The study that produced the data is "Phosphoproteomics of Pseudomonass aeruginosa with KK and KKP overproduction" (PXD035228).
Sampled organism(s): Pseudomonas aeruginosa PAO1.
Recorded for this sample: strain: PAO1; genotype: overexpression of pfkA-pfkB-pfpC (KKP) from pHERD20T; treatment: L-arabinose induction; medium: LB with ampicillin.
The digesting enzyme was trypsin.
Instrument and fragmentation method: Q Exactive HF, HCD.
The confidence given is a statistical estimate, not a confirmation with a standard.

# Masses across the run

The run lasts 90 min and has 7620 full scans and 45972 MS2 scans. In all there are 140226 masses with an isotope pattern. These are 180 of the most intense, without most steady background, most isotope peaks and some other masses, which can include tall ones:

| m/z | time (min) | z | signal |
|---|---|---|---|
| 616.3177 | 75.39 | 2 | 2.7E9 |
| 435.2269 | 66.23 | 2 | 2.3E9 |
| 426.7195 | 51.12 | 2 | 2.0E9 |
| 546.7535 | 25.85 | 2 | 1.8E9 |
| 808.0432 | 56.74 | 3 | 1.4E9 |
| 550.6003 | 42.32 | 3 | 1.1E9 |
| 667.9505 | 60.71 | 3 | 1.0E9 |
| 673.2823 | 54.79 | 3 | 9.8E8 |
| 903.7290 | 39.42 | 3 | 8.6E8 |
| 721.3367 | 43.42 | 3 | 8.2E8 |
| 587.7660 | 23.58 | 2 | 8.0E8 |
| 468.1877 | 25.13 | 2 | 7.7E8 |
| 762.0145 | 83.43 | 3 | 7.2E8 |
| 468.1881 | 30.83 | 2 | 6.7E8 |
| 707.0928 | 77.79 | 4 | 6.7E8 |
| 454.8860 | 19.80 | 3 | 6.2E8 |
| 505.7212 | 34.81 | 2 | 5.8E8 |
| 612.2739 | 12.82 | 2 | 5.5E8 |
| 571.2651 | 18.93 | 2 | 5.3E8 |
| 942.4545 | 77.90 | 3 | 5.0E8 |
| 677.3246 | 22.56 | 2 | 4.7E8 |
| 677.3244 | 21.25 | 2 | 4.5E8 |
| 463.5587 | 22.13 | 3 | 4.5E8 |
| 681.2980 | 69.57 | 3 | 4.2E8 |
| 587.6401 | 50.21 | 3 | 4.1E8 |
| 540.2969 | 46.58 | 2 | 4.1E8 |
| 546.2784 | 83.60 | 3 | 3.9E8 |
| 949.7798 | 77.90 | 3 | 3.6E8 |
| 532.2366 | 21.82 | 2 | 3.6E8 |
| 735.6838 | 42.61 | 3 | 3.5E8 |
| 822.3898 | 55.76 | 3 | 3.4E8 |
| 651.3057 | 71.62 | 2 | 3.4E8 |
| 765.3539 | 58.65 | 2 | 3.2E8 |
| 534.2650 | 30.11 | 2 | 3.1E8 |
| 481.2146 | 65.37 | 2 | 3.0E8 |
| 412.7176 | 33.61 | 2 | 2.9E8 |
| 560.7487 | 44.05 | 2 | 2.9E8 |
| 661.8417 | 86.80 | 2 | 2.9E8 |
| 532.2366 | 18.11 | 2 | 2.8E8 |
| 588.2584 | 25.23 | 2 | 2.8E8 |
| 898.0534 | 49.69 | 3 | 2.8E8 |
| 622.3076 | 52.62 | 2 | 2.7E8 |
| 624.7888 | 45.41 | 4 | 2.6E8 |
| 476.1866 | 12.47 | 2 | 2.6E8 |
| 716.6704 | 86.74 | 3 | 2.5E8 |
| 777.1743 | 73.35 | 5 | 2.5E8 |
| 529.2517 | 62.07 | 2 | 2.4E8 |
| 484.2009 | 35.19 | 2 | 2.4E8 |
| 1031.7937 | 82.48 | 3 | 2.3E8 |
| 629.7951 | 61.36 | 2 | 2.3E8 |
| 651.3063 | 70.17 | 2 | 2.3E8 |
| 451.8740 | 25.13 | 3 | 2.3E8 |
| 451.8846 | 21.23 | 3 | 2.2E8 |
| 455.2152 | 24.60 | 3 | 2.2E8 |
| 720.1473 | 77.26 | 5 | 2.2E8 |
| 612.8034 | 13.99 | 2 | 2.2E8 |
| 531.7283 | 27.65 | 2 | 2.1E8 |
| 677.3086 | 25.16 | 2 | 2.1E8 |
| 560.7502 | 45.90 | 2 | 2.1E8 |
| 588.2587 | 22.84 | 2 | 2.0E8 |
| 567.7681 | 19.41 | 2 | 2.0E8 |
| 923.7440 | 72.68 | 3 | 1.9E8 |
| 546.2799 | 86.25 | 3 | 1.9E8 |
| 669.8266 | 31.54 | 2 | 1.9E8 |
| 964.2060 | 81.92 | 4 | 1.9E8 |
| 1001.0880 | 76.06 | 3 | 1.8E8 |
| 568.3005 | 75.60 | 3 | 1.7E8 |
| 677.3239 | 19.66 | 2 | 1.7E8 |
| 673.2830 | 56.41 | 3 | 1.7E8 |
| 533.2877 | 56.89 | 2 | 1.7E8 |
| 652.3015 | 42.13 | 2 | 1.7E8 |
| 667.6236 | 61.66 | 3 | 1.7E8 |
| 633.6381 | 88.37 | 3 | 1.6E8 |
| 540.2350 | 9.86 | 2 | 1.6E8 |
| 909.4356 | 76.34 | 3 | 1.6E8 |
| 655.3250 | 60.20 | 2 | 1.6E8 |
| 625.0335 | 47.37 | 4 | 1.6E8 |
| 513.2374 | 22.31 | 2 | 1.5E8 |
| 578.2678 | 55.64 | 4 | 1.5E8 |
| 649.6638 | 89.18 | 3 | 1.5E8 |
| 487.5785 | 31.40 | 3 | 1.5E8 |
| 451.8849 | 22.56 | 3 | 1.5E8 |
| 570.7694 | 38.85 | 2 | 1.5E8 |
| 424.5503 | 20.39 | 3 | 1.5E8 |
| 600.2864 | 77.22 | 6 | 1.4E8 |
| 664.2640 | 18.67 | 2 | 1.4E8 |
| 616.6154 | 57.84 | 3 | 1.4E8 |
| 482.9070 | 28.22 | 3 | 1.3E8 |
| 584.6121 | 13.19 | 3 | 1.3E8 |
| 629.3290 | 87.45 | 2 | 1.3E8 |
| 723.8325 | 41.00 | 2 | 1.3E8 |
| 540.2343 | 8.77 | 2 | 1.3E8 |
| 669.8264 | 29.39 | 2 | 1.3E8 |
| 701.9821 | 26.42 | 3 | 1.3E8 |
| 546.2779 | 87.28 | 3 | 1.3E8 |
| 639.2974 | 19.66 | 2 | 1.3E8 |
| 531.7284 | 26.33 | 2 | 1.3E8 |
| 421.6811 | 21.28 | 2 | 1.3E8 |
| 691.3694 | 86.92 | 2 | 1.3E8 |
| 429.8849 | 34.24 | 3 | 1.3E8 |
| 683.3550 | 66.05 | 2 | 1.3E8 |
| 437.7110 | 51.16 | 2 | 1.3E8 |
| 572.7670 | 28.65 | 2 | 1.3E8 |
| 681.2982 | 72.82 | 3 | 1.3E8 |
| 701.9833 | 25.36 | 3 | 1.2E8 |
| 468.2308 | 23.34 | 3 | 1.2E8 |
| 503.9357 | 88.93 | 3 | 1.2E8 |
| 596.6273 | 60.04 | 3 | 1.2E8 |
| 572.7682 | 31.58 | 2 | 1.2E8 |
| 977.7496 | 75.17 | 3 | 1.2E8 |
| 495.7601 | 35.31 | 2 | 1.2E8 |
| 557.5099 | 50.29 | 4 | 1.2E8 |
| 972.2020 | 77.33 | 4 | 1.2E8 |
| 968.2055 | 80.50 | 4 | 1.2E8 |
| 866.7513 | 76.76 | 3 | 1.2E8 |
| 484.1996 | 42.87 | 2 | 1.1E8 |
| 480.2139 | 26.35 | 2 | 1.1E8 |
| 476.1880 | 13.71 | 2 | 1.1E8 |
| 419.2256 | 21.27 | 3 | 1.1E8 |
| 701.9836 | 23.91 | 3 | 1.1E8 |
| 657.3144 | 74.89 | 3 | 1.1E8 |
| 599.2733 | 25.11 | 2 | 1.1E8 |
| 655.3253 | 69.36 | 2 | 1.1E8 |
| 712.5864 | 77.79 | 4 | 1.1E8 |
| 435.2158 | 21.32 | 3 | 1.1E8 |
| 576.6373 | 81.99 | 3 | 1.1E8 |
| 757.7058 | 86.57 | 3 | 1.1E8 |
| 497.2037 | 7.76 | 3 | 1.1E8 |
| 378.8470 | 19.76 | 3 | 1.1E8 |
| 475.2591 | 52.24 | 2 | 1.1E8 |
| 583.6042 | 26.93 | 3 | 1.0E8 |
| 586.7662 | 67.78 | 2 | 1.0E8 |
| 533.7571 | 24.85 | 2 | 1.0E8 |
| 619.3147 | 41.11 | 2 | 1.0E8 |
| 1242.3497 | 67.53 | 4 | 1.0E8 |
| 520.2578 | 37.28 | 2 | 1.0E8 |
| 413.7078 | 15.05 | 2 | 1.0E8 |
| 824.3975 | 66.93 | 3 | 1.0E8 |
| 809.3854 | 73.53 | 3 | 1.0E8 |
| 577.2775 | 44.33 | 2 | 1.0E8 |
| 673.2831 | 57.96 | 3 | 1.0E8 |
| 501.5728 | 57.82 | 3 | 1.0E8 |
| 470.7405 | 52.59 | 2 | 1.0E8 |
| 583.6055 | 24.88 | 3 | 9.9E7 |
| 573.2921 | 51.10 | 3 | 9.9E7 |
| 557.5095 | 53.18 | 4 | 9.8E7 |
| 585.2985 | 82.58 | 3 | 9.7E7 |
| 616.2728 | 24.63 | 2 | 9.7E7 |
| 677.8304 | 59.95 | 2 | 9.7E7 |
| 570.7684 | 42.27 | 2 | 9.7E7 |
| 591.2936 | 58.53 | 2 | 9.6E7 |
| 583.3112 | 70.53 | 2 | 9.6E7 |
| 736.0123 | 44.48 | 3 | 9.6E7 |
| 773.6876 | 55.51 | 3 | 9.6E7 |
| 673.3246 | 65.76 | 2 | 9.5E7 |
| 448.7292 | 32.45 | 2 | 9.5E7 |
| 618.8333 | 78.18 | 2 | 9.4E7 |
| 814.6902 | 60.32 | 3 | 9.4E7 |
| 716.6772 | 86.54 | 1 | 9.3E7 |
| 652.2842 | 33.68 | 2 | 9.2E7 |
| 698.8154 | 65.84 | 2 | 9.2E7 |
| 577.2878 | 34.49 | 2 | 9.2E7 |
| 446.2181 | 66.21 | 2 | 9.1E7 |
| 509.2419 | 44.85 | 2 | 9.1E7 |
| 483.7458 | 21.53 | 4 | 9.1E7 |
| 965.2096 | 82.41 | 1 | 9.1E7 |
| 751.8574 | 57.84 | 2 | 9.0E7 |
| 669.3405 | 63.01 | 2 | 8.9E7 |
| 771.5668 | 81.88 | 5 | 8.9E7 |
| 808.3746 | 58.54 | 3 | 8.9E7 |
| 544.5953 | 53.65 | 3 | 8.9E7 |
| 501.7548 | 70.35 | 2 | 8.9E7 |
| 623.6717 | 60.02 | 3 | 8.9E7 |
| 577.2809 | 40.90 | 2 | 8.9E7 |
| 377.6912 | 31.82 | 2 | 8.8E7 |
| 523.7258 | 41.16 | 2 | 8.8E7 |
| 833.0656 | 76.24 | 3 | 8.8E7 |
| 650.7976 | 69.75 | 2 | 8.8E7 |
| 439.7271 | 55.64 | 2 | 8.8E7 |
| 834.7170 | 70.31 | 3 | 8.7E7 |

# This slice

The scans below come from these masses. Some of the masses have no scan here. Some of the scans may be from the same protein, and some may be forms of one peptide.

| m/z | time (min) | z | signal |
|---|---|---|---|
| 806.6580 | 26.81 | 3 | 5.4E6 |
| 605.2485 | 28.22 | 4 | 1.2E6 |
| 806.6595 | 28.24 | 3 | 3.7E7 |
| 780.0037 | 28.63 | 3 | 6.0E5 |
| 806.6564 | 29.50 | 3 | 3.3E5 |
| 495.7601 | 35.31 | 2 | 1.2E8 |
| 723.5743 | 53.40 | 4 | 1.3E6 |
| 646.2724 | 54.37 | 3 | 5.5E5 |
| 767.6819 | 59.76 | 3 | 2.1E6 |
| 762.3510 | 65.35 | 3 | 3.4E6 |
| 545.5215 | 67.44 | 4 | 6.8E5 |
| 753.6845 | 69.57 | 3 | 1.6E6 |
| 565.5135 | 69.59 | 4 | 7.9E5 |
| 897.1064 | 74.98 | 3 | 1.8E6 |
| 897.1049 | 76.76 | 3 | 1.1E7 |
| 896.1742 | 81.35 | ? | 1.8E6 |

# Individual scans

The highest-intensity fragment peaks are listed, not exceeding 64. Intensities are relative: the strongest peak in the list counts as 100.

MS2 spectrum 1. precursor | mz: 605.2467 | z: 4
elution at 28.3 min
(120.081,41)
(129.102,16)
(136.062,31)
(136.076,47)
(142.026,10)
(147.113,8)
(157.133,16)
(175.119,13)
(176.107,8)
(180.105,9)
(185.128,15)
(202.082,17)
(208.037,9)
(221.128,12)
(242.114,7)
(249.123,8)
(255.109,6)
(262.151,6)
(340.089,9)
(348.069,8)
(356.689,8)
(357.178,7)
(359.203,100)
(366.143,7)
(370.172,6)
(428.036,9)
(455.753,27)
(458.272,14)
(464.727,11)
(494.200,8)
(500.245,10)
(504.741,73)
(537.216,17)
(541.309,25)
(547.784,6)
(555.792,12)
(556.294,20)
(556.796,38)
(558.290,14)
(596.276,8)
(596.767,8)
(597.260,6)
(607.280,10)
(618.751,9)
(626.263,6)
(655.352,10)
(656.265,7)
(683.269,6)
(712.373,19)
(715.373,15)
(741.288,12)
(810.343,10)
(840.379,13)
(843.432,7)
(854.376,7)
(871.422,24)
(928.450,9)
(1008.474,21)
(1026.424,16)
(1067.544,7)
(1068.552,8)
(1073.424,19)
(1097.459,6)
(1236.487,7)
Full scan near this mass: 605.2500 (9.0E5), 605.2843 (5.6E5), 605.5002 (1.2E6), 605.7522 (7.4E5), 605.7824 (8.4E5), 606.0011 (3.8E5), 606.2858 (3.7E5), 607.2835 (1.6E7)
Possible sequences:
* FTGNHAQSDDYEDGAGNT[Phospho]VPSR (99%)
Source protein: Copper transport outer membrane porin OprC (oprC, G3XD89)
Ion assignments:
m/z 175.12: y1
m/z 262.15: y2
m/z 359.20: y3
m/z 180.11: y3^2+
m/z 458.27: y4
m/z 810.34: y7
m/z 249.12: b2
m/z 1073.42: b10
m/z 537.22: b10^2+
m/z 1236.49: b11
m/z 618.75: b11^2+
m/z 683.27: b12^2+
m/z 541.31: y5-98
m/z 655.35: y6-98
m/z 712.37: y7-98
m/z 356.69: y7-98^2+
m/z 221.13: a2
m/z 120.08: imm. F
m/z 136.08: imm. Y

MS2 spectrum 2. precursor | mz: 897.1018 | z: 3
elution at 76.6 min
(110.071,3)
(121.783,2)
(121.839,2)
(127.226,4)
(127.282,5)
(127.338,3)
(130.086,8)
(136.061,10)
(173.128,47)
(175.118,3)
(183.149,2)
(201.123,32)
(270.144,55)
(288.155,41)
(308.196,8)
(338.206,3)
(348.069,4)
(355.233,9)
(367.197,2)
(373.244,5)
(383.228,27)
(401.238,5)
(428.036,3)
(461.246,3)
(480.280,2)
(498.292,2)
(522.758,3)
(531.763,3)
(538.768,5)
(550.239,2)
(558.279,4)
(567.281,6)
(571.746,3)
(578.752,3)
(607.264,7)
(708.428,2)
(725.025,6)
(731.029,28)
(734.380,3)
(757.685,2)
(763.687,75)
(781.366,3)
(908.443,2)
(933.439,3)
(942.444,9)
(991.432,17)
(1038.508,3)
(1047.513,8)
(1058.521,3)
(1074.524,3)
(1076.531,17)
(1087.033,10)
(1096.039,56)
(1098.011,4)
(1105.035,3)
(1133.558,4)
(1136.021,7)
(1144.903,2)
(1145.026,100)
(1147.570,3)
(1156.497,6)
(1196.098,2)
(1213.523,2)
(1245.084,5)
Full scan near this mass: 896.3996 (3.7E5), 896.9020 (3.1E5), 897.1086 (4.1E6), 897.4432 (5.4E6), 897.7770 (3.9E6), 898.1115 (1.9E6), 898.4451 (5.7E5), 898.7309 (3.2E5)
Possible sequences:
* SISLPPLPSATSSS[Phospho]HAPASSSSVGASAR (20%)
* SISLPPLPSATSS[Phospho]SHAPASSSSVGASAR (20%)
* SISLPPLPSATS[Phospho]SSHAPASSSSVGASAR (15%)
* SISLPPLPS[Phospho]ATSSSHAPASSSSVGASAR (15%)
These differ only in where the modification sits.
Source protein: Protein-glutamate methylesterase/protein-glutamine glutaminase 1 (cheB1, O87125), if the peptide is right
Ion assignments (top candidate):
m/z 175.12: y1
m/z 461.25: y5
m/z 734.38: y8
m/z 908.44: y10
m/z 1076.53: y12
m/z 538.77: y12^2+
m/z 1147.57: y13
m/z 991.43: y21^2+
m/z 1145.03: y24^2+
m/z 1245.08: y26^2+
m/z 201.12: b2
m/z 288.16: b3
m/z 401.24: b4
m/z 498.29: b5
m/z 708.43: b7
m/z 1058.52: y12-18
m/z 942.44: y21-98^2+
m/z 1047.51: y23-98^2+
m/z 1096.04: y24-98^2+
m/z 1136.02: y24-18^2+
m/z 1196.10: y26-98^2+
m/z 270.14: b3-18
m/z 383.23: b4-18
m/z 480.28: b5-18
m/z 173.13: a2
m/z 373.24: a4
m/z 308.20: int. LPP
m/z 110.07: imm. H

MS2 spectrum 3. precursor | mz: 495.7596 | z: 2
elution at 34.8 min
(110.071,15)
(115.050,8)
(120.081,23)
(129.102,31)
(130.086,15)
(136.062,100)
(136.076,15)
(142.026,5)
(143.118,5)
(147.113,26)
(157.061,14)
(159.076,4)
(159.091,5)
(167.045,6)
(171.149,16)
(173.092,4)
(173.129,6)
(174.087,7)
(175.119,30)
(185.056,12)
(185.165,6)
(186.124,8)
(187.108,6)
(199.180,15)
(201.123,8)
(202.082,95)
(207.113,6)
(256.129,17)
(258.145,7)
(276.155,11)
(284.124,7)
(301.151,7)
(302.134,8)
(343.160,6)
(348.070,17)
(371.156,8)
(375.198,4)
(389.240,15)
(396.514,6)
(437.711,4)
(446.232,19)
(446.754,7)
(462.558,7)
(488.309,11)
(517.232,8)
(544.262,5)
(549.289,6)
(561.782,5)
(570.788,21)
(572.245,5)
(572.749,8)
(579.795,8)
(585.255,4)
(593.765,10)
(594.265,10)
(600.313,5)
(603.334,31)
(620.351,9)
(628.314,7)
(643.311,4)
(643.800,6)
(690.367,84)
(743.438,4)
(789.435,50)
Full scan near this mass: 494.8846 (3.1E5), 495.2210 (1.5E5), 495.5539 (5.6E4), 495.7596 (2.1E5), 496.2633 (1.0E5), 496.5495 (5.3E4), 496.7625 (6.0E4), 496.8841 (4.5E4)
Possible sequences:
* SNVSDVLEK (99%)
Source protein: Copper transport outer membrane porin OprC (oprC, G3XD89)
Ion assignments:
m/z 147.11: y1
m/z 276.16: y2
m/z 389.24: y3
m/z 488.31: y4
m/z 603.33: y5
m/z 690.37: y6
m/z 789.44: y7
m/z 202.08: b2
m/z 301.15: b3
m/z 129.10: y1-18
m/z 130.09: y1-17
m/z 258.15: y2-18
m/z 185.06: b2-17
m/z 284.12: b3-17
m/z 371.16: b4-17
m/z 585.26: b6-17
m/z 174.09: a2
m/z 187.11: int. VS
m/z 302.13: int. VSD

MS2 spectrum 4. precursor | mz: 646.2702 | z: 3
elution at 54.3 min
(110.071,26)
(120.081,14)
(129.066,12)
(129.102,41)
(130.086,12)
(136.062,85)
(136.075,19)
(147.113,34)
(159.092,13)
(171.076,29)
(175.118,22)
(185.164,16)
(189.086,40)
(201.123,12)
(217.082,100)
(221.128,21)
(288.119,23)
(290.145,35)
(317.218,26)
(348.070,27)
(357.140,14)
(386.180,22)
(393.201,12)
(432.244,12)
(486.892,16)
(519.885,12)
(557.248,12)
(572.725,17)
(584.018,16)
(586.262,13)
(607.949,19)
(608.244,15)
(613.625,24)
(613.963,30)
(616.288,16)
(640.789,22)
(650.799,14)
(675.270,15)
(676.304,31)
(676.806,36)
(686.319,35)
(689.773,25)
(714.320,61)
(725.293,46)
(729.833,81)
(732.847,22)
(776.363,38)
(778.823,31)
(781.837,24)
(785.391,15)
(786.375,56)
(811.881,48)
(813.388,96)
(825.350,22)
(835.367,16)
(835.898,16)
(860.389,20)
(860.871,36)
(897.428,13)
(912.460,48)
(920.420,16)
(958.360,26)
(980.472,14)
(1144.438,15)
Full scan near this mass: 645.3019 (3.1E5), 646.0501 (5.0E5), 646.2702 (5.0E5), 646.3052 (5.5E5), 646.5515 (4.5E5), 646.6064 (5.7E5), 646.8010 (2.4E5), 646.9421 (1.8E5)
Possible sequences:
* TDASLAYAWGKNSS[Phospho]DDR (50%)
* TDASLAYAWGKNS[Phospho]SDDR (45%)
These differ only in where the modification sits.
Source protein: Copper transport outer membrane porin OprC (oprC, G3XD89)
Ion assignments (top candidate):
m/z 175.12: y1
m/z 290.15: y2
m/z 958.36: y8
m/z 1144.44: y9
m/z 572.73: y9^2+
m/z 608.24: y10^2+
m/z 689.77: y11^2+
m/z 725.29: y12^2+
m/z 781.84: y13^2+
m/z 825.35: y14^2+
m/z 860.87: y15^2+
m/z 217.08: b2
m/z 288.12: b3
m/z 675.27: y6-98
m/z 860.39: y8-98
m/z 640.79: y11-98^2+
m/z 676.30: y12-98^2+
m/z 732.85: y13-98^2+
m/z 776.36: y14-98^2+
m/z 811.88: y15-98^2+
m/z 357.14: b4-18
m/z 189.09: a2
m/z 136.08: imm. Y
m/z 159.09: imm. W
m/z 676.81: y12-98^2+ isotope

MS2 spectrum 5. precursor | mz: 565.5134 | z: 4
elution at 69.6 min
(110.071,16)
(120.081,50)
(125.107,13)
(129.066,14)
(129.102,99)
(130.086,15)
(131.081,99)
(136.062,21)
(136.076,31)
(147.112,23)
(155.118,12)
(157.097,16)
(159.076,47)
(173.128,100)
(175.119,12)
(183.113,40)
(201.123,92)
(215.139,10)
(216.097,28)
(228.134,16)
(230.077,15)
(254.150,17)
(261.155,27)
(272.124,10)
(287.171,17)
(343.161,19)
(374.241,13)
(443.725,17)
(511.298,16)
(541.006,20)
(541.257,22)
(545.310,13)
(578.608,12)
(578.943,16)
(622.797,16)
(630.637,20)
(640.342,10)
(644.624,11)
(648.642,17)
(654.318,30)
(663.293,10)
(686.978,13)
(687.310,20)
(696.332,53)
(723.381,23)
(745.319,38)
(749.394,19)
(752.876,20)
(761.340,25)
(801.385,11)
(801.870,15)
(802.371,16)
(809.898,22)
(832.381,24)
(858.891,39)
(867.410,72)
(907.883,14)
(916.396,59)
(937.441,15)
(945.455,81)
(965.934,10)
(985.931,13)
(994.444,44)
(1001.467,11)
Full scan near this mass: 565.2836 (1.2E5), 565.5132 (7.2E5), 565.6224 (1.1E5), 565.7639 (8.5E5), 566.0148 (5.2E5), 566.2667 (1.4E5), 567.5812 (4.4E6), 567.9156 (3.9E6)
Possible sequences:
* LSAGVDNLFDKDYT[Phospho]EHLNK (99%)
Source protein: Copper transport outer membrane porin OprC (oprC, G3XD89)
Ion assignments:
m/z 147.11: y1
m/z 261.16: y2
m/z 131.08: y2^2+
m/z 374.24: y3
m/z 511.30: y4
m/z 640.34: y5
m/z 745.32: y11^2+
m/z 801.87: y12^2+
m/z 858.89: y13^2+
m/z 916.40: y14^2+
m/z 965.93: y15^2+
m/z 994.44: y16^2+
m/z 663.29: y16^3+
m/z 686.98: y17^3+
m/z 201.12: b2
m/z 129.10: y1-18
m/z 130.09: y1-17
m/z 723.38: y6-98
m/z 443.73: y7-98^2+
m/z 1001.47: y8-98
m/z 622.80: y10-98^2+
m/z 696.33: y11-98^2+
m/z 752.88: y12-98^2+
m/z 809.90: y13-98^2+
m/z 867.41: y14-98^2+
m/z 907.88: y14-17^2+
m/z 945.46: y16-98^2+
m/z 985.93: y16-17^2+
m/z 183.11: b2-18
m/z 254.15: b3-18
m/z 173.13: a2
m/z 129.07: int. AG
m/z 157.10: int. GV
m/z 159.08: int. SA
m/z 216.10: int. SAG
m/z 228.13: int. NL
m/z 230.08: int. DN
m/z 272.12: int. GVD
m/z 343.16: int. DNL
m/z 110.07: imm. H
m/z 120.08: imm. F
m/z 136.08: imm. Y
m/z 687.31: y17^3+ isotope
m/z 802.37: y12^2+ isotope

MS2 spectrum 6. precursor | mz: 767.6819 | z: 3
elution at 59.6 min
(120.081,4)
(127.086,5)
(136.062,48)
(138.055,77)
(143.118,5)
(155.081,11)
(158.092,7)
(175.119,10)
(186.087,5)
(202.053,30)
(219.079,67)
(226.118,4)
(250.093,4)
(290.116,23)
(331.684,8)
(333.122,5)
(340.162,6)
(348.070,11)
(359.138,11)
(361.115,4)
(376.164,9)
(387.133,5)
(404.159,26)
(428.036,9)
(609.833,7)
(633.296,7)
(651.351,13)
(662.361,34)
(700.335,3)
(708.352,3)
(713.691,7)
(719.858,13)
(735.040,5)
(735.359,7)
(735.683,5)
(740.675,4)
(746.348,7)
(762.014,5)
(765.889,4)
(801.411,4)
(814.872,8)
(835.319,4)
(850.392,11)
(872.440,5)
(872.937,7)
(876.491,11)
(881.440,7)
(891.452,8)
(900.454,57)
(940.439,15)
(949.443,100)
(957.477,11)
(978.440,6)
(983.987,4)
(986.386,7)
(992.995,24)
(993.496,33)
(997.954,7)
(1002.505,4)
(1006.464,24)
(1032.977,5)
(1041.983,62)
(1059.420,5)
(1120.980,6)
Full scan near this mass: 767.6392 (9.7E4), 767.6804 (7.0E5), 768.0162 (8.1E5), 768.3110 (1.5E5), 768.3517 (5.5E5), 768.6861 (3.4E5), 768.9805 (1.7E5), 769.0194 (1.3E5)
Possible sequences:
* AM[Oxidation]ANPTANDT[Phospho]RADTLPSGFVR (95%)
Source protein: Copper transport outer membrane porin OprC (oprC, G3XD89)
Ion assignments:
m/z 175.12: y1
m/z 662.36: y6
m/z 331.68: y6^2+
m/z 876.49: y8
m/z 609.83: y11^2+
m/z 700.34: y12^2+
m/z 814.87: y14^2+
m/z 850.39: y15^2+
m/z 949.44: y17^2+
m/z 1006.46: y18^2+
m/z 1041.98: y19^2+
m/z 219.08: b2
m/z 290.12: b3
m/z 404.16: b4
m/z 158.09: y1-17
m/z 651.35: y12-98^2+
m/z 765.89: y14-98^2+
m/z 801.41: y15-98^2+
m/z 900.45: y17-98^2+
m/z 940.44: y17-18^2+
m/z 957.48: y18-98^2+
m/z 997.95: y18-17^2+
m/z 993.00: y19-98^2+
m/z 1032.98: y19-18^2+
m/z 155.08: b2-64
m/z 226.12: b3-64
m/z 340.16: b4-64
m/z 387.13: b4-17
m/z 376.16: a4
m/z 746.35: prec-64^3+
m/z 186.09: int. AN
m/z 333.12: int. M[Oxidation]AN
m/z 120.08: imm. F
m/z 993.50: y19-98^2+ isotope

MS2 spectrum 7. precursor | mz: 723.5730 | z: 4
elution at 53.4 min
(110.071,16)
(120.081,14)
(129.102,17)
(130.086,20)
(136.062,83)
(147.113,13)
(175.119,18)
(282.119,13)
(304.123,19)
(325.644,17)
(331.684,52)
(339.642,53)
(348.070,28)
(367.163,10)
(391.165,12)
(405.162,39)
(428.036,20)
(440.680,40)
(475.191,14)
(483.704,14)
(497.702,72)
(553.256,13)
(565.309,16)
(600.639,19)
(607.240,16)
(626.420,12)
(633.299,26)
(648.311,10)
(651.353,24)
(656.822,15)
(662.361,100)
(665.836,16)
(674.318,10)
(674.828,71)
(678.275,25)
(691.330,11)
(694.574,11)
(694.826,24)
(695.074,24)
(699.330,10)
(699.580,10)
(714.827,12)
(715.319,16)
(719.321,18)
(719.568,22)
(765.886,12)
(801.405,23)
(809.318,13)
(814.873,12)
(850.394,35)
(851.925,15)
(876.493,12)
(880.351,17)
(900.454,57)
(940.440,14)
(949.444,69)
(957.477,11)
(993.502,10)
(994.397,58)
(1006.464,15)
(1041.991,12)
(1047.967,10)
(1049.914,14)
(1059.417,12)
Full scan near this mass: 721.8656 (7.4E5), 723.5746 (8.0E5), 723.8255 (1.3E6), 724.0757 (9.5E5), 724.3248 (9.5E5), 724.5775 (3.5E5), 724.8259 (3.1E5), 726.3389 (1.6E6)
Against scan 6, this peptide measures about 590.24 Da heavier. Recurring here: that scan's y6, y6^2+, y8, y14^2+, y15^2+, y17^2+, y18^2+ and y19^2+. Moved by the same mass: that scan's b2 to 809.32 (b8 here), b3 to 880.35 (b9 here), b4 to 994.40 (b10 here).
Possible sequences:
* SGHMGHAMANPTANDT[Phospho]RADTLPSGFVR (95%)
Source protein: Copper transport outer membrane porin OprC (oprC, G3XD89)
Ion assignments:
m/z 175.12: y1
m/z 565.31: y5
m/z 662.36: y6
m/z 331.68: y6^2+
m/z 876.49: y8
m/z 814.87: y14^2+
m/z 850.39: y15^2+
m/z 949.44: y17^2+
m/z 633.30: y17^3+
m/z 1006.46: y18^2+
m/z 1041.99: y19^2+
m/z 282.12: b3
m/z 607.24: b6
m/z 304.12: b6^2+
m/z 678.28: b7
m/z 339.64: b7^2+
m/z 809.32: b8
m/z 405.16: b8^2+
m/z 880.35: b9
m/z 440.68: b9^2+
m/z 994.40: b10
m/z 497.70: b10^2+
m/z 651.35: y12-98^2+
m/z 691.33: y12-18^2+
m/z 765.89: y14-98^2+
m/z 801.41: y15-98^2+
m/z 851.93: y16-98^2+
m/z 900.45: y17-98^2+
m/z 940.44: y17-18^2+
m/z 957.48: y18-98^2+
m/z 1049.91: b20-18^2+
m/z 719.32: prec-17^4+
m/z 110.07: imm. H
m/z 120.08: imm. F
m/z 719.57: prec-17^4+ isotope

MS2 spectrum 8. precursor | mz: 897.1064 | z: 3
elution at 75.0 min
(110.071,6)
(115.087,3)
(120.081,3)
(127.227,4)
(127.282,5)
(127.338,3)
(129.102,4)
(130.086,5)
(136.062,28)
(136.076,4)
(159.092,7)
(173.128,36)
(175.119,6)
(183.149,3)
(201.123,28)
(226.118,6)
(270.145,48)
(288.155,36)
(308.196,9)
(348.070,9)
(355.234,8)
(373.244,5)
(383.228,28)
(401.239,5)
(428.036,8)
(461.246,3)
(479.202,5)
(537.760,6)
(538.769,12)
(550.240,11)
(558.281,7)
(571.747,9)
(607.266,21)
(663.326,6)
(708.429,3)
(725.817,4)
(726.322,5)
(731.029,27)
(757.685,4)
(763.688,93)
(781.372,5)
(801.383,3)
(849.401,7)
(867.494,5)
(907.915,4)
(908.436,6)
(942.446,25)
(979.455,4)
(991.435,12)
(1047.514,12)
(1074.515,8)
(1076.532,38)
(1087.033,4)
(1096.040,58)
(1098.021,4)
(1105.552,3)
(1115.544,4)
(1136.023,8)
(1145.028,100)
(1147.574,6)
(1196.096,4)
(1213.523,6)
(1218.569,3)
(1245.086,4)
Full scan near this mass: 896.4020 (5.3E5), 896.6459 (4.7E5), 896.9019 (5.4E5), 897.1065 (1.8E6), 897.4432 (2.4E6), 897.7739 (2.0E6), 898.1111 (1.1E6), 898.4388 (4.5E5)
Possible sequences:
* SISLPPLPSATSSS[Phospho]HAPASSSSVGASAR (45%)
* SISLPPLPSATSS[Phospho]SHAPASSSSVGASAR (15%)
* SISLPPLPSATS[Phospho]SSHAPASSSSVGASAR (10%)
* SISLPPLPSAT[Phospho]SSSHAPASSSSVGASAR (10%)
These differ only in where the modification sits.
Source protein: Protein-glutamate methylesterase/protein-glutamine glutaminase 1 (cheB1, O87125), if the peptide is right
Ion assignments (top candidate):
m/z 175.12: y1
m/z 461.25: y5
m/z 908.44: y10
m/z 1076.53: y12
m/z 538.77: y12^2+
m/z 1147.57: y13
m/z 726.32: y15^2+
m/z 991.44: y21^2+
m/z 1145.03: y24^2+
m/z 801.38: y25^3+
m/z 1245.09: y26^2+
m/z 201.12: b2
m/z 288.16: b3
m/z 401.24: b4
m/z 708.43: b7
m/z 942.45: y21-98^2+
m/z 1047.51: y23-98^2+
m/z 1096.04: y24-98^2+
m/z 1136.02: y24-18^2+
m/z 1196.10: y26-98^2+
m/z 270.15: b3-18
m/z 383.23: b4-18
m/z 173.13: a2
m/z 373.24: a4
m/z 308.20: int. LPP
m/z 110.07: imm. H

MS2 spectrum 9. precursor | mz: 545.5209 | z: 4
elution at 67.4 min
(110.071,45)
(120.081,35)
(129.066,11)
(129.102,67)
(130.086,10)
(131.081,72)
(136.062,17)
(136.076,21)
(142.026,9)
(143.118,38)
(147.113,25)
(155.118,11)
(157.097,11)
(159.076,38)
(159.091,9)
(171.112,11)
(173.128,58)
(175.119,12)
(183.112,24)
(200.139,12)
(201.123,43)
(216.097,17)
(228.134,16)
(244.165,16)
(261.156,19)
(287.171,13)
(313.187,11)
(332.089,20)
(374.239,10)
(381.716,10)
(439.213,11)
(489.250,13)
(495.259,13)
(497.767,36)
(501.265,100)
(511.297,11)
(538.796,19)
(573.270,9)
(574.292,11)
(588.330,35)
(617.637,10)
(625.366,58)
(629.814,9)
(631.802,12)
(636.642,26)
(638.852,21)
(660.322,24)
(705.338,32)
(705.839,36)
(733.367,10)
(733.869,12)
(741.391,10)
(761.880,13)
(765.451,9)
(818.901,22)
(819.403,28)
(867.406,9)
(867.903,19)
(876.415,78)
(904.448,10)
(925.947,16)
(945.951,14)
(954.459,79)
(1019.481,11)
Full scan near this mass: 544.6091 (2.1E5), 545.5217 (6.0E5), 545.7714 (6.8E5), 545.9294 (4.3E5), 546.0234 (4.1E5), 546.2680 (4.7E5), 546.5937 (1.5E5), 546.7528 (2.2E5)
Relative to scan 5, this peptide measures about 79.97 Da lighter. The peaks in common include that scan's b2, y1, y2, y2^2+, y3 and y4. Moved by the same mass, divided by the ion's charge: that scan's y11^2+ to 705.34, y12^2+ to 761.88, y13^2+ to 818.90, y14^2+ to 876.42, y15^2+ to 925.95.
Possible sequences:
* LSAGVDNLFDKDYTEHLNK (99%)
Source protein: Copper transport outer membrane porin OprC (oprC, G3XD89)
Ion assignments:
m/z 147.11: y1
m/z 261.16: y2
m/z 131.08: y2^2+
m/z 374.24: y3
m/z 511.30: y4
m/z 741.39: y6
m/z 904.45: y7
m/z 1019.48: y8
m/z 574.29: y9^2+
m/z 631.80: y10^2+
m/z 705.34: y11^2+
m/z 761.88: y12^2+
m/z 818.90: y13^2+
m/z 876.42: y14^2+
m/z 925.95: y15^2+
m/z 617.64: y15^3+
m/z 954.46: y16^2+
m/z 636.64: y16^3+
m/z 660.32: y17^3+
m/z 201.12: b2
m/z 129.10: y1-18
m/z 130.09: y1-17
m/z 867.41: y14-18^2+
m/z 867.90: y14-17^2+
m/z 945.95: y16-17^2+
m/z 183.11: b2-18
m/z 173.13: a2
m/z 244.17: a3
m/z 129.07: int. AG
m/z 157.10: int. GV
m/z 159.08: int. SA
m/z 200.14: int. NL-28
m/z 216.10: int. SAG
m/z 228.13: int. NL
m/z 110.07: imm. H
m/z 120.08: imm. F
m/z 136.08: imm. Y
m/z 705.84: y11^2+ isotope
m/z 819.40: y13^2+ isotope

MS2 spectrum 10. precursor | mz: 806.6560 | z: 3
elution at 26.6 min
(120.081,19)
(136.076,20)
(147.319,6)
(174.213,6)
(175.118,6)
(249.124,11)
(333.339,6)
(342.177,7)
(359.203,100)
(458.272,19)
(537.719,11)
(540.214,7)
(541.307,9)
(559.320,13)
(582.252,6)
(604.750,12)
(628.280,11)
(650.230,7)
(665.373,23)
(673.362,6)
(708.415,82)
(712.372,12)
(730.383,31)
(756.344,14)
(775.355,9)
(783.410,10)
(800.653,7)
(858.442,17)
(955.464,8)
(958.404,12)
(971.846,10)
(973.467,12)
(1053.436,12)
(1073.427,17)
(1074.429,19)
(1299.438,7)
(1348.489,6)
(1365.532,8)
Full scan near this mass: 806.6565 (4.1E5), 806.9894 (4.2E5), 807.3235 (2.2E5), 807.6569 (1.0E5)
The same neutral mass as scan 1, at another charge, but 2 min earlier. A modification may sit on another residue here, which would move the fragments between the two sites. Recurring here: scan 1's b2, b10, y1, y3 and y4.
Possible sequences:
* FTGNHAQSDDY[Phospho]EDGAGNTVPSR (90%)
Source protein: Copper transport outer membrane porin OprC (oprC, G3XD89)
Ion assignments:
m/z 175.12: y1
m/z 359.20: y3
m/z 458.27: y4
m/z 559.32: y5
m/z 673.36: y6
m/z 730.38: y7
m/z 858.44: y9
m/z 973.47: y10
m/z 249.12: b2
m/z 628.28: b6
m/z 756.34: b7
m/z 958.40: b9
m/z 1073.43: b10
m/z 342.18: y3-17
m/z 541.31: y5-18
m/z 712.37: y7-18
m/z 783.41: y8-18
m/z 955.46: y10-18
m/z 540.21: b5-17
m/z 1299.44: b11-17
m/z 971.85: b18-18^2+
m/z 800.65: prec-18^3+
m/z 120.08: imm. F
m/z 136.08: imm. Y
m/z 1074.43: b10 isotope

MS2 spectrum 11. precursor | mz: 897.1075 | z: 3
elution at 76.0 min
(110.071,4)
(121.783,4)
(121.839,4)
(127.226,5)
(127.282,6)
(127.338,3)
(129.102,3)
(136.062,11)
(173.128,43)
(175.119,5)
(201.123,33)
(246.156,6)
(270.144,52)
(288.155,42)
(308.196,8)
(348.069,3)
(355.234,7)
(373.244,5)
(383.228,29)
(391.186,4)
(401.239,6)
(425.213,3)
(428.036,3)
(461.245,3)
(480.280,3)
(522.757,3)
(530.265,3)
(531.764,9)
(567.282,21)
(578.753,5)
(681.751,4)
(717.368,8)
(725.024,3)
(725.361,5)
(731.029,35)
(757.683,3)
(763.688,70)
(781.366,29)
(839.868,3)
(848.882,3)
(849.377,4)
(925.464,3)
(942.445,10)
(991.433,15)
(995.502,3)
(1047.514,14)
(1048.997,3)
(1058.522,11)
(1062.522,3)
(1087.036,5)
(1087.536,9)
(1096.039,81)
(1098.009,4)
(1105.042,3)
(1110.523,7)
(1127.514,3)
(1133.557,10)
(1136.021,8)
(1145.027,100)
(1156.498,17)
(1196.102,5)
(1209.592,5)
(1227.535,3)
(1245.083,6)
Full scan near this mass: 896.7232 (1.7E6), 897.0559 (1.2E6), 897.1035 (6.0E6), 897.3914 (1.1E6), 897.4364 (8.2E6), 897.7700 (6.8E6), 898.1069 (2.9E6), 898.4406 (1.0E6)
Possible sequences:
* SISLPPLPSATSSSHAPASSSS[Phospho]VGASAR (30%)
* SISLPPLPSATSSSHAPASS[Phospho]SSVGASAR (20%)
* SISLPPLPSATSSSHAPASSS[Phospho]SVGASAR (20%)
* SISLPPLPSATSSSHAPAS[Phospho]SSSVGASAR (15%)
These differ only in where the modification sits.
Source protein: Protein-glutamate methylesterase/protein-glutamine glutaminase 1 (cheB1, O87125)
Ion assignments (top candidate):
m/z 175.12: y1
m/z 246.16: y2
m/z 461.25: y5
m/z 1156.50: y12
m/z 578.75: y12^2+
m/z 1227.54: y13
m/z 991.43: y21^2+
m/z 1145.03: y24^2+
m/z 1245.08: y26^2+
m/z 201.12: b2
m/z 288.16: b3
m/z 401.24: b4
m/z 1058.52: y12-98
m/z 942.45: y21-98^2+
m/z 1047.51: y23-98^2+
m/z 1096.04: y24-98^2+
m/z 1136.02: y24-18^2+
m/z 1196.10: y26-98^2+
m/z 270.14: b3-18
m/z 383.23: b4-18
m/z 480.28: b5-18
m/z 173.13: a2
m/z 373.24: a4
m/z 308.20: int. LPP
m/z 110.07: imm. H

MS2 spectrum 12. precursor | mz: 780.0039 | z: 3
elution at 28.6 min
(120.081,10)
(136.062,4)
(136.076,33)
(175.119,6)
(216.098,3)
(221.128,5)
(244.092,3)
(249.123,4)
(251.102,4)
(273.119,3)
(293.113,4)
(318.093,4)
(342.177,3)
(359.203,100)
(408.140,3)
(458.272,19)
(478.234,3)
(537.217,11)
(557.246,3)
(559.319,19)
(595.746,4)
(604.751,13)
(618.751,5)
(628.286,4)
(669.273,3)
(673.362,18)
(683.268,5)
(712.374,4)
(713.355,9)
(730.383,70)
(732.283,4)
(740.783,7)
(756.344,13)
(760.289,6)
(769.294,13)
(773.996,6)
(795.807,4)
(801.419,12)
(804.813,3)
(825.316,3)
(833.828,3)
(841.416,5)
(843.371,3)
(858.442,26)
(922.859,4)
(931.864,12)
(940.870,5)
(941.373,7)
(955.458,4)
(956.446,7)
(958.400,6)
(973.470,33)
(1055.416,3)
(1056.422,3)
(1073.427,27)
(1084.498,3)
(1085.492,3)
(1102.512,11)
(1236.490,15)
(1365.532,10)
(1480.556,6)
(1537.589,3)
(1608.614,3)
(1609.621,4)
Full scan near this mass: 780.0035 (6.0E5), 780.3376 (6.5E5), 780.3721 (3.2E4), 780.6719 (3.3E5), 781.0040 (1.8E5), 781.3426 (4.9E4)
Compared with scan 10, this peptide measures about 79.96 Da lighter. Recurring here: that scan's y1, y3, y4, y5, y6, y7, y9 and y10.
Possible sequences:
* FTGNHAQSDDYEDGAGNTVPSR (99%)
Source protein: Copper transport outer membrane porin OprC (oprC, G3XD89)
Ion assignments:
m/z 175.12: y1
m/z 359.20: y3
m/z 458.27: y4
m/z 559.32: y5
m/z 673.36: y6
m/z 730.38: y7
m/z 801.42: y8
m/z 858.44: y9
m/z 973.47: y10
m/z 1102.51: y11
m/z 249.12: b2
m/z 557.25: b5
m/z 628.29: b6
m/z 756.34: b7
m/z 843.37: b8
m/z 958.40: b9
m/z 1073.43: b10
m/z 537.22: b10^2+
m/z 1236.49: b11
m/z 618.75: b11^2+
m/z 1365.53: b12
m/z 683.27: b12^2+
m/z 1480.56: b13
m/z 740.78: b13^2+
m/z 1537.59: b14
m/z 769.29: b14^2+
m/z 1608.61: b15
m/z 804.81: b15^2+
m/z 940.87: b18^2+
m/z 342.18: y3-17
m/z 712.37: y7-18
m/z 713.36: y7-17
m/z 841.42: y9-17
m/z 955.46: y10-18
m/z 956.45: y10-17
m/z 478.23: y10-18^2+
m/z 1084.50: y11-18
m/z 1085.49: y11-17
m/z 941.37: b9-17
m/z 1055.42: b10-18
m/z 760.29: b14-18^2+
m/z 795.81: b15-18^2+
m/z 931.86: b18-18^2+
m/z 221.13: a2
m/z 774.00: prec-18^3+
m/z 216.10: int. QS
m/z 244.09: int. DGA
m/z 273.12: int. TGN
m/z 293.11: int. YE
m/z 318.09: int. SDD
m/z 408.14: int. DYE
m/z 120.08: imm. F
m/z 136.08: imm. Y
m/z 1056.42: b10-18 isotope
m/z 1609.62: b15 isotope

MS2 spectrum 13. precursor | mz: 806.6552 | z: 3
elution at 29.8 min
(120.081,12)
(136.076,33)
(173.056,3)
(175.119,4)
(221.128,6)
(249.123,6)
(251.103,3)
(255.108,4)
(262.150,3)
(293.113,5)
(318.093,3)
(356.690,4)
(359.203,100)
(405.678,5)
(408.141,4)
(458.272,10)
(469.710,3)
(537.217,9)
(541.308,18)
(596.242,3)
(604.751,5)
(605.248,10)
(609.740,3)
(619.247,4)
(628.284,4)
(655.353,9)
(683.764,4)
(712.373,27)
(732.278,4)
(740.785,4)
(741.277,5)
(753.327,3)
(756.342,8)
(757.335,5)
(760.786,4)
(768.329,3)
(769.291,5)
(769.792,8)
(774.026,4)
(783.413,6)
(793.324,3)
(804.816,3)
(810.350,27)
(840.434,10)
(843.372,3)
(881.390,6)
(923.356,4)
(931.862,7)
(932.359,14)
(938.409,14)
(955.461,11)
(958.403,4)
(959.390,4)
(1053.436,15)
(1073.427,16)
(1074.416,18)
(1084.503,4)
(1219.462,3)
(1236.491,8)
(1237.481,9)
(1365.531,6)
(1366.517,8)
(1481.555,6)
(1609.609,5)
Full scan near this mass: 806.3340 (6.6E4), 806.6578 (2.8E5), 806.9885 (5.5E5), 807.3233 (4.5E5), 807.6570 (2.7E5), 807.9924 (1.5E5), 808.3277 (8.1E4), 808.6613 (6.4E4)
Same precursor as scan 10, but 3 min later. A modification may sit on another residue here, which would move the fragments between the two sites. Shared peaks include scan 10's b2, b6, b7, b9, b10, y1, y3 and y4.
Possible sequences:
* FTGNHAQSDDYEDGAGNT[Phospho]VPSR (99%)
Source protein: Copper transport outer membrane porin OprC (oprC, G3XD89)
Ion assignments:
m/z 175.12: y1
m/z 262.15: y2
m/z 359.20: y3
m/z 458.27: y4
m/z 753.33: y6
m/z 810.35: y7
m/z 405.68: y7^2+
m/z 881.39: y8
m/z 938.41: y9
m/z 469.71: y9^2+
m/z 1053.44: y10
m/z 249.12: b2
m/z 628.28: b6
m/z 756.34: b7
m/z 843.37: b8
m/z 958.40: b9
m/z 1073.43: b10
m/z 537.22: b10^2+
m/z 1236.49: b11
m/z 1365.53: b12
m/z 740.79: b13^2+
m/z 769.29: b14^2+
m/z 804.82: b15^2+
m/z 541.31: y5-98
m/z 655.35: y6-98
m/z 712.37: y7-98
m/z 793.32: y7-17
m/z 356.69: y7-98^2+
m/z 783.41: y8-98
m/z 840.43: y9-98
m/z 955.46: y10-98
m/z 1084.50: y11-98
m/z 1219.46: b11-17
m/z 609.74: b11-18^2+
m/z 760.79: b14-17^2+
m/z 931.86: b18-98^2+
m/z 221.13: a2
m/z 173.06: int. DG
m/z 293.11: int. YE
m/z 318.09: int. SDD
m/z 408.14: int. DYE
m/z 120.08: imm. F
m/z 136.08: imm. Y
m/z 769.79: b14^2+ isotope
m/z 932.36: b18-98^2+ isotope

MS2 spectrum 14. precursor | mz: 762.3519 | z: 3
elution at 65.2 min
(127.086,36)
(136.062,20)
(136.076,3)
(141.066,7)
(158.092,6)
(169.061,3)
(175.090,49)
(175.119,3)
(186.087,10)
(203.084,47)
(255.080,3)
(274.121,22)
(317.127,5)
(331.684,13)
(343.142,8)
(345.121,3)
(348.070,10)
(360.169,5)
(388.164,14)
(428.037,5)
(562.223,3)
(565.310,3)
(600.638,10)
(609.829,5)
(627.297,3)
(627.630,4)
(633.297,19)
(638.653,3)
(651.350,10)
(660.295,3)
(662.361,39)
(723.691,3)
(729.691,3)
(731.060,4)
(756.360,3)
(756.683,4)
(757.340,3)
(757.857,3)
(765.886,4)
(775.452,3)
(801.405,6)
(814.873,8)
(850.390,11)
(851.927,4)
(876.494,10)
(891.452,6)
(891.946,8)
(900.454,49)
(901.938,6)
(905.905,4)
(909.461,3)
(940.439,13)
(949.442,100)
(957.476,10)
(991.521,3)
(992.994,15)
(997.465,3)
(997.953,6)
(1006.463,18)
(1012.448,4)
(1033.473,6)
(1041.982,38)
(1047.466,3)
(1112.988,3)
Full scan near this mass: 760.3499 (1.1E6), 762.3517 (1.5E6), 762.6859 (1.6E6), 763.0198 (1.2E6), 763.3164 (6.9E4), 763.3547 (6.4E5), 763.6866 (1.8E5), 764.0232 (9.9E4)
Relative to scan 6, the neutral mass is about 15.99 Da lighter. Shared peaks include that scan's y6^2+, y8, y11^2+, y14^2+, y15^2+, y17^2+, y18^2+ and y19^2+. Shifted by that mass: scan 6's b2 to 203.08, b3 to 274.12, b4 to 388.16.
Possible sequences:
* AMANPTANDT[Phospho]RADTLPSGFVR (99%)
Source protein: Copper transport outer membrane porin OprC (oprC, G3XD89)
Ion assignments:
m/z 175.12: y1
m/z 565.31: y5
m/z 662.36: y6
m/z 331.68: y6^2+
m/z 775.45: y7
m/z 876.49: y8
m/z 991.52: y9
m/z 609.83: y11^2+
m/z 757.86: y13^2+
m/z 814.87: y14^2+
m/z 850.39: y15^2+
m/z 949.44: y17^2+
m/z 1006.46: y18^2+
m/z 1041.98: y19^2+
m/z 203.08: b2
m/z 274.12: b3
m/z 388.16: b4
m/z 158.09: y1-17
m/z 651.35: y12-98^2+
m/z 765.89: y14-98^2+
m/z 801.41: y15-98^2+
m/z 851.93: y16-98^2+
m/z 900.45: y17-98^2+
m/z 940.44: y17-18^2+
m/z 957.48: y18-98^2+
m/z 997.47: y18-18^2+
m/z 997.95: y18-17^2+
m/z 992.99: y19-98^2+
m/z 1033.47: y19-17^2+
m/z 175.09: a2
m/z 360.17: a4
m/z 729.69: prec-98^3+
m/z 186.09: int. AN
m/z 317.13: int. MAN

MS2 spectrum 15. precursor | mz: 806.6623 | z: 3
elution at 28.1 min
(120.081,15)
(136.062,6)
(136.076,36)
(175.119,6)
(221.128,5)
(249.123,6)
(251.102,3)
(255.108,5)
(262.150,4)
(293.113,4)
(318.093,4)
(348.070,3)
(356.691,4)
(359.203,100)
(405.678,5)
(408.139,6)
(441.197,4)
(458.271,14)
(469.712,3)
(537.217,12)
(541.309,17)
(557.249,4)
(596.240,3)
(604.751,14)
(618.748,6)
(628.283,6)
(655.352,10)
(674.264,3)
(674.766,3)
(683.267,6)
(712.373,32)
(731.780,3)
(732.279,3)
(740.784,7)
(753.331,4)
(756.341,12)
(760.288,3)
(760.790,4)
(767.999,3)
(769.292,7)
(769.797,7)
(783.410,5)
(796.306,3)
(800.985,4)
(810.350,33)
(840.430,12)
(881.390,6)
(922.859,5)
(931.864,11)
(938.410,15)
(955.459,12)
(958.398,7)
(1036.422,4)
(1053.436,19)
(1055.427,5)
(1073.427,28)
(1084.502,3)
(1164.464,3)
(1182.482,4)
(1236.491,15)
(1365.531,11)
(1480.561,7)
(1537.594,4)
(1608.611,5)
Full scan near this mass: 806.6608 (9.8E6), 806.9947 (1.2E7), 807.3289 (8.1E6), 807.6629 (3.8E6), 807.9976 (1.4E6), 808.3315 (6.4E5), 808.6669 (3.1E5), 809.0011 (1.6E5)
Same neutral mass as scan 1, in a different charge state and at about the same time. The peaks in common include that scan's b11, b11^2+, b12^2+, y1, y2, y3, y4 and y7.
Possible sequences:
* FTGNHAQSDDYEDGAGNT[Phospho]VPSR (99%)
Source protein: Copper transport outer membrane porin OprC (oprC, G3XD89)
Ion assignments:
m/z 175.12: y1
m/z 262.15: y2
m/z 359.20: y3
m/z 458.27: y4
m/z 753.33: y6
m/z 810.35: y7
m/z 405.68: y7^2+
m/z 881.39: y8
m/z 441.20: y8^2+
m/z 938.41: y9
m/z 469.71: y9^2+
m/z 1053.44: y10
m/z 1182.48: y11
m/z 249.12: b2
m/z 557.25: b5
m/z 628.28: b6
m/z 756.34: b7
m/z 958.40: b9
m/z 1073.43: b10
m/z 537.22: b10^2+
m/z 1236.49: b11
m/z 618.75: b11^2+
m/z 1365.53: b12
m/z 683.27: b12^2+
m/z 1480.56: b13
m/z 740.78: b13^2+
m/z 1537.59: b14
m/z 769.29: b14^2+
m/z 1608.61: b15
m/z 541.31: y5-98
m/z 655.35: y6-98
m/z 712.37: y7-98
m/z 356.69: y7-98^2+
m/z 783.41: y8-98
m/z 840.43: y9-98
m/z 955.46: y10-98
m/z 1084.50: y11-98
m/z 1164.46: y11-18
m/z 922.86: y17-17^2+
m/z 674.26: b12-18^2+
m/z 731.78: b13-18^2+
m/z 760.29: b14-18^2+
m/z 796.31: b15-17^2+
m/z 931.86: b18-98^2+
m/z 221.13: a2
m/z 800.99: prec-17^3+
m/z 293.11: int. YE
m/z 318.09: int. SDD
m/z 408.14: int. DYE
m/z 120.08: imm. F
m/z 136.08: imm. Y
m/z 674.77: b12-18^2+ isotope
m/z 732.28: b13-18^2+ isotope
m/z 760.79: b14-18^2+ isotope
m/z 769.80: b14^2+ isotope

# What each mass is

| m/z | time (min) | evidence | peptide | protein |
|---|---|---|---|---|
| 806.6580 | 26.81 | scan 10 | FTGNHAQSDDY[Phospho]EDGAGNTVPSR | oprC |
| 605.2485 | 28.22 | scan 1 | FTGNHAQSDDYEDGAGNT[Phospho]VPSR | oprC |
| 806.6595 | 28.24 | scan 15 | FTGNHAQSDDYEDGAGNT[Phospho]VPSR | oprC |
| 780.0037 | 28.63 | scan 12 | FTGNHAQSDDYEDGAGNTVPSR | oprC |
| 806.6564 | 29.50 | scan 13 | FTGNHAQSDDYEDGAGNT[Phospho]VPSR | oprC |
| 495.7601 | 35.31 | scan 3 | SNVSDVLEK | oprC |
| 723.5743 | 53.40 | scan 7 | SGHMGHAMANPTANDT[Phospho]RADTLPSGFVR | oprC |
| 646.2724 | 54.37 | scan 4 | TDASLAYAWGKNSS[Phospho]DDR (site uncertain) | oprC |
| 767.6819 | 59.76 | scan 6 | AM[Oxidation]ANPTANDT[Phospho]RADTLPSGFVR | oprC |
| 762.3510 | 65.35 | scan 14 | AMANPTANDT[Phospho]RADTLPSGFVR | oprC |
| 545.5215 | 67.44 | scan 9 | LSAGVDNLFDKDYTEHLNK | oprC |
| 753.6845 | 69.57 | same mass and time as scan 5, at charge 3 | LSAGVDNLFDKDYT[Phospho]EHLNK | oprC |
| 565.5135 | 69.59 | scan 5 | LSAGVDNLFDKDYT[Phospho]EHLNK | oprC |
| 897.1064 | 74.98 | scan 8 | SISLPPLPSATSSS[Phospho]HAPASSSSVGASAR (only a guess) | cheB1, if the peptide is right |
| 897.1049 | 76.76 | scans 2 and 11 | SISLPPLPSATSSSHAPASSSS[Phospho]VGASAR (site uncertain) | cheB1 |
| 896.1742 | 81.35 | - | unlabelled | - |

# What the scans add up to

- Scans 1, 3, 4, 5, 6, 7, 9, 10, 12, 13, 14 and 15: 6 peptides of Copper transport outer membrane porin OprC (oprC, G3XD89). These scans cover residues 227-248, 303-311, 445-471, 589-605 and 676-694 of its 723 residues.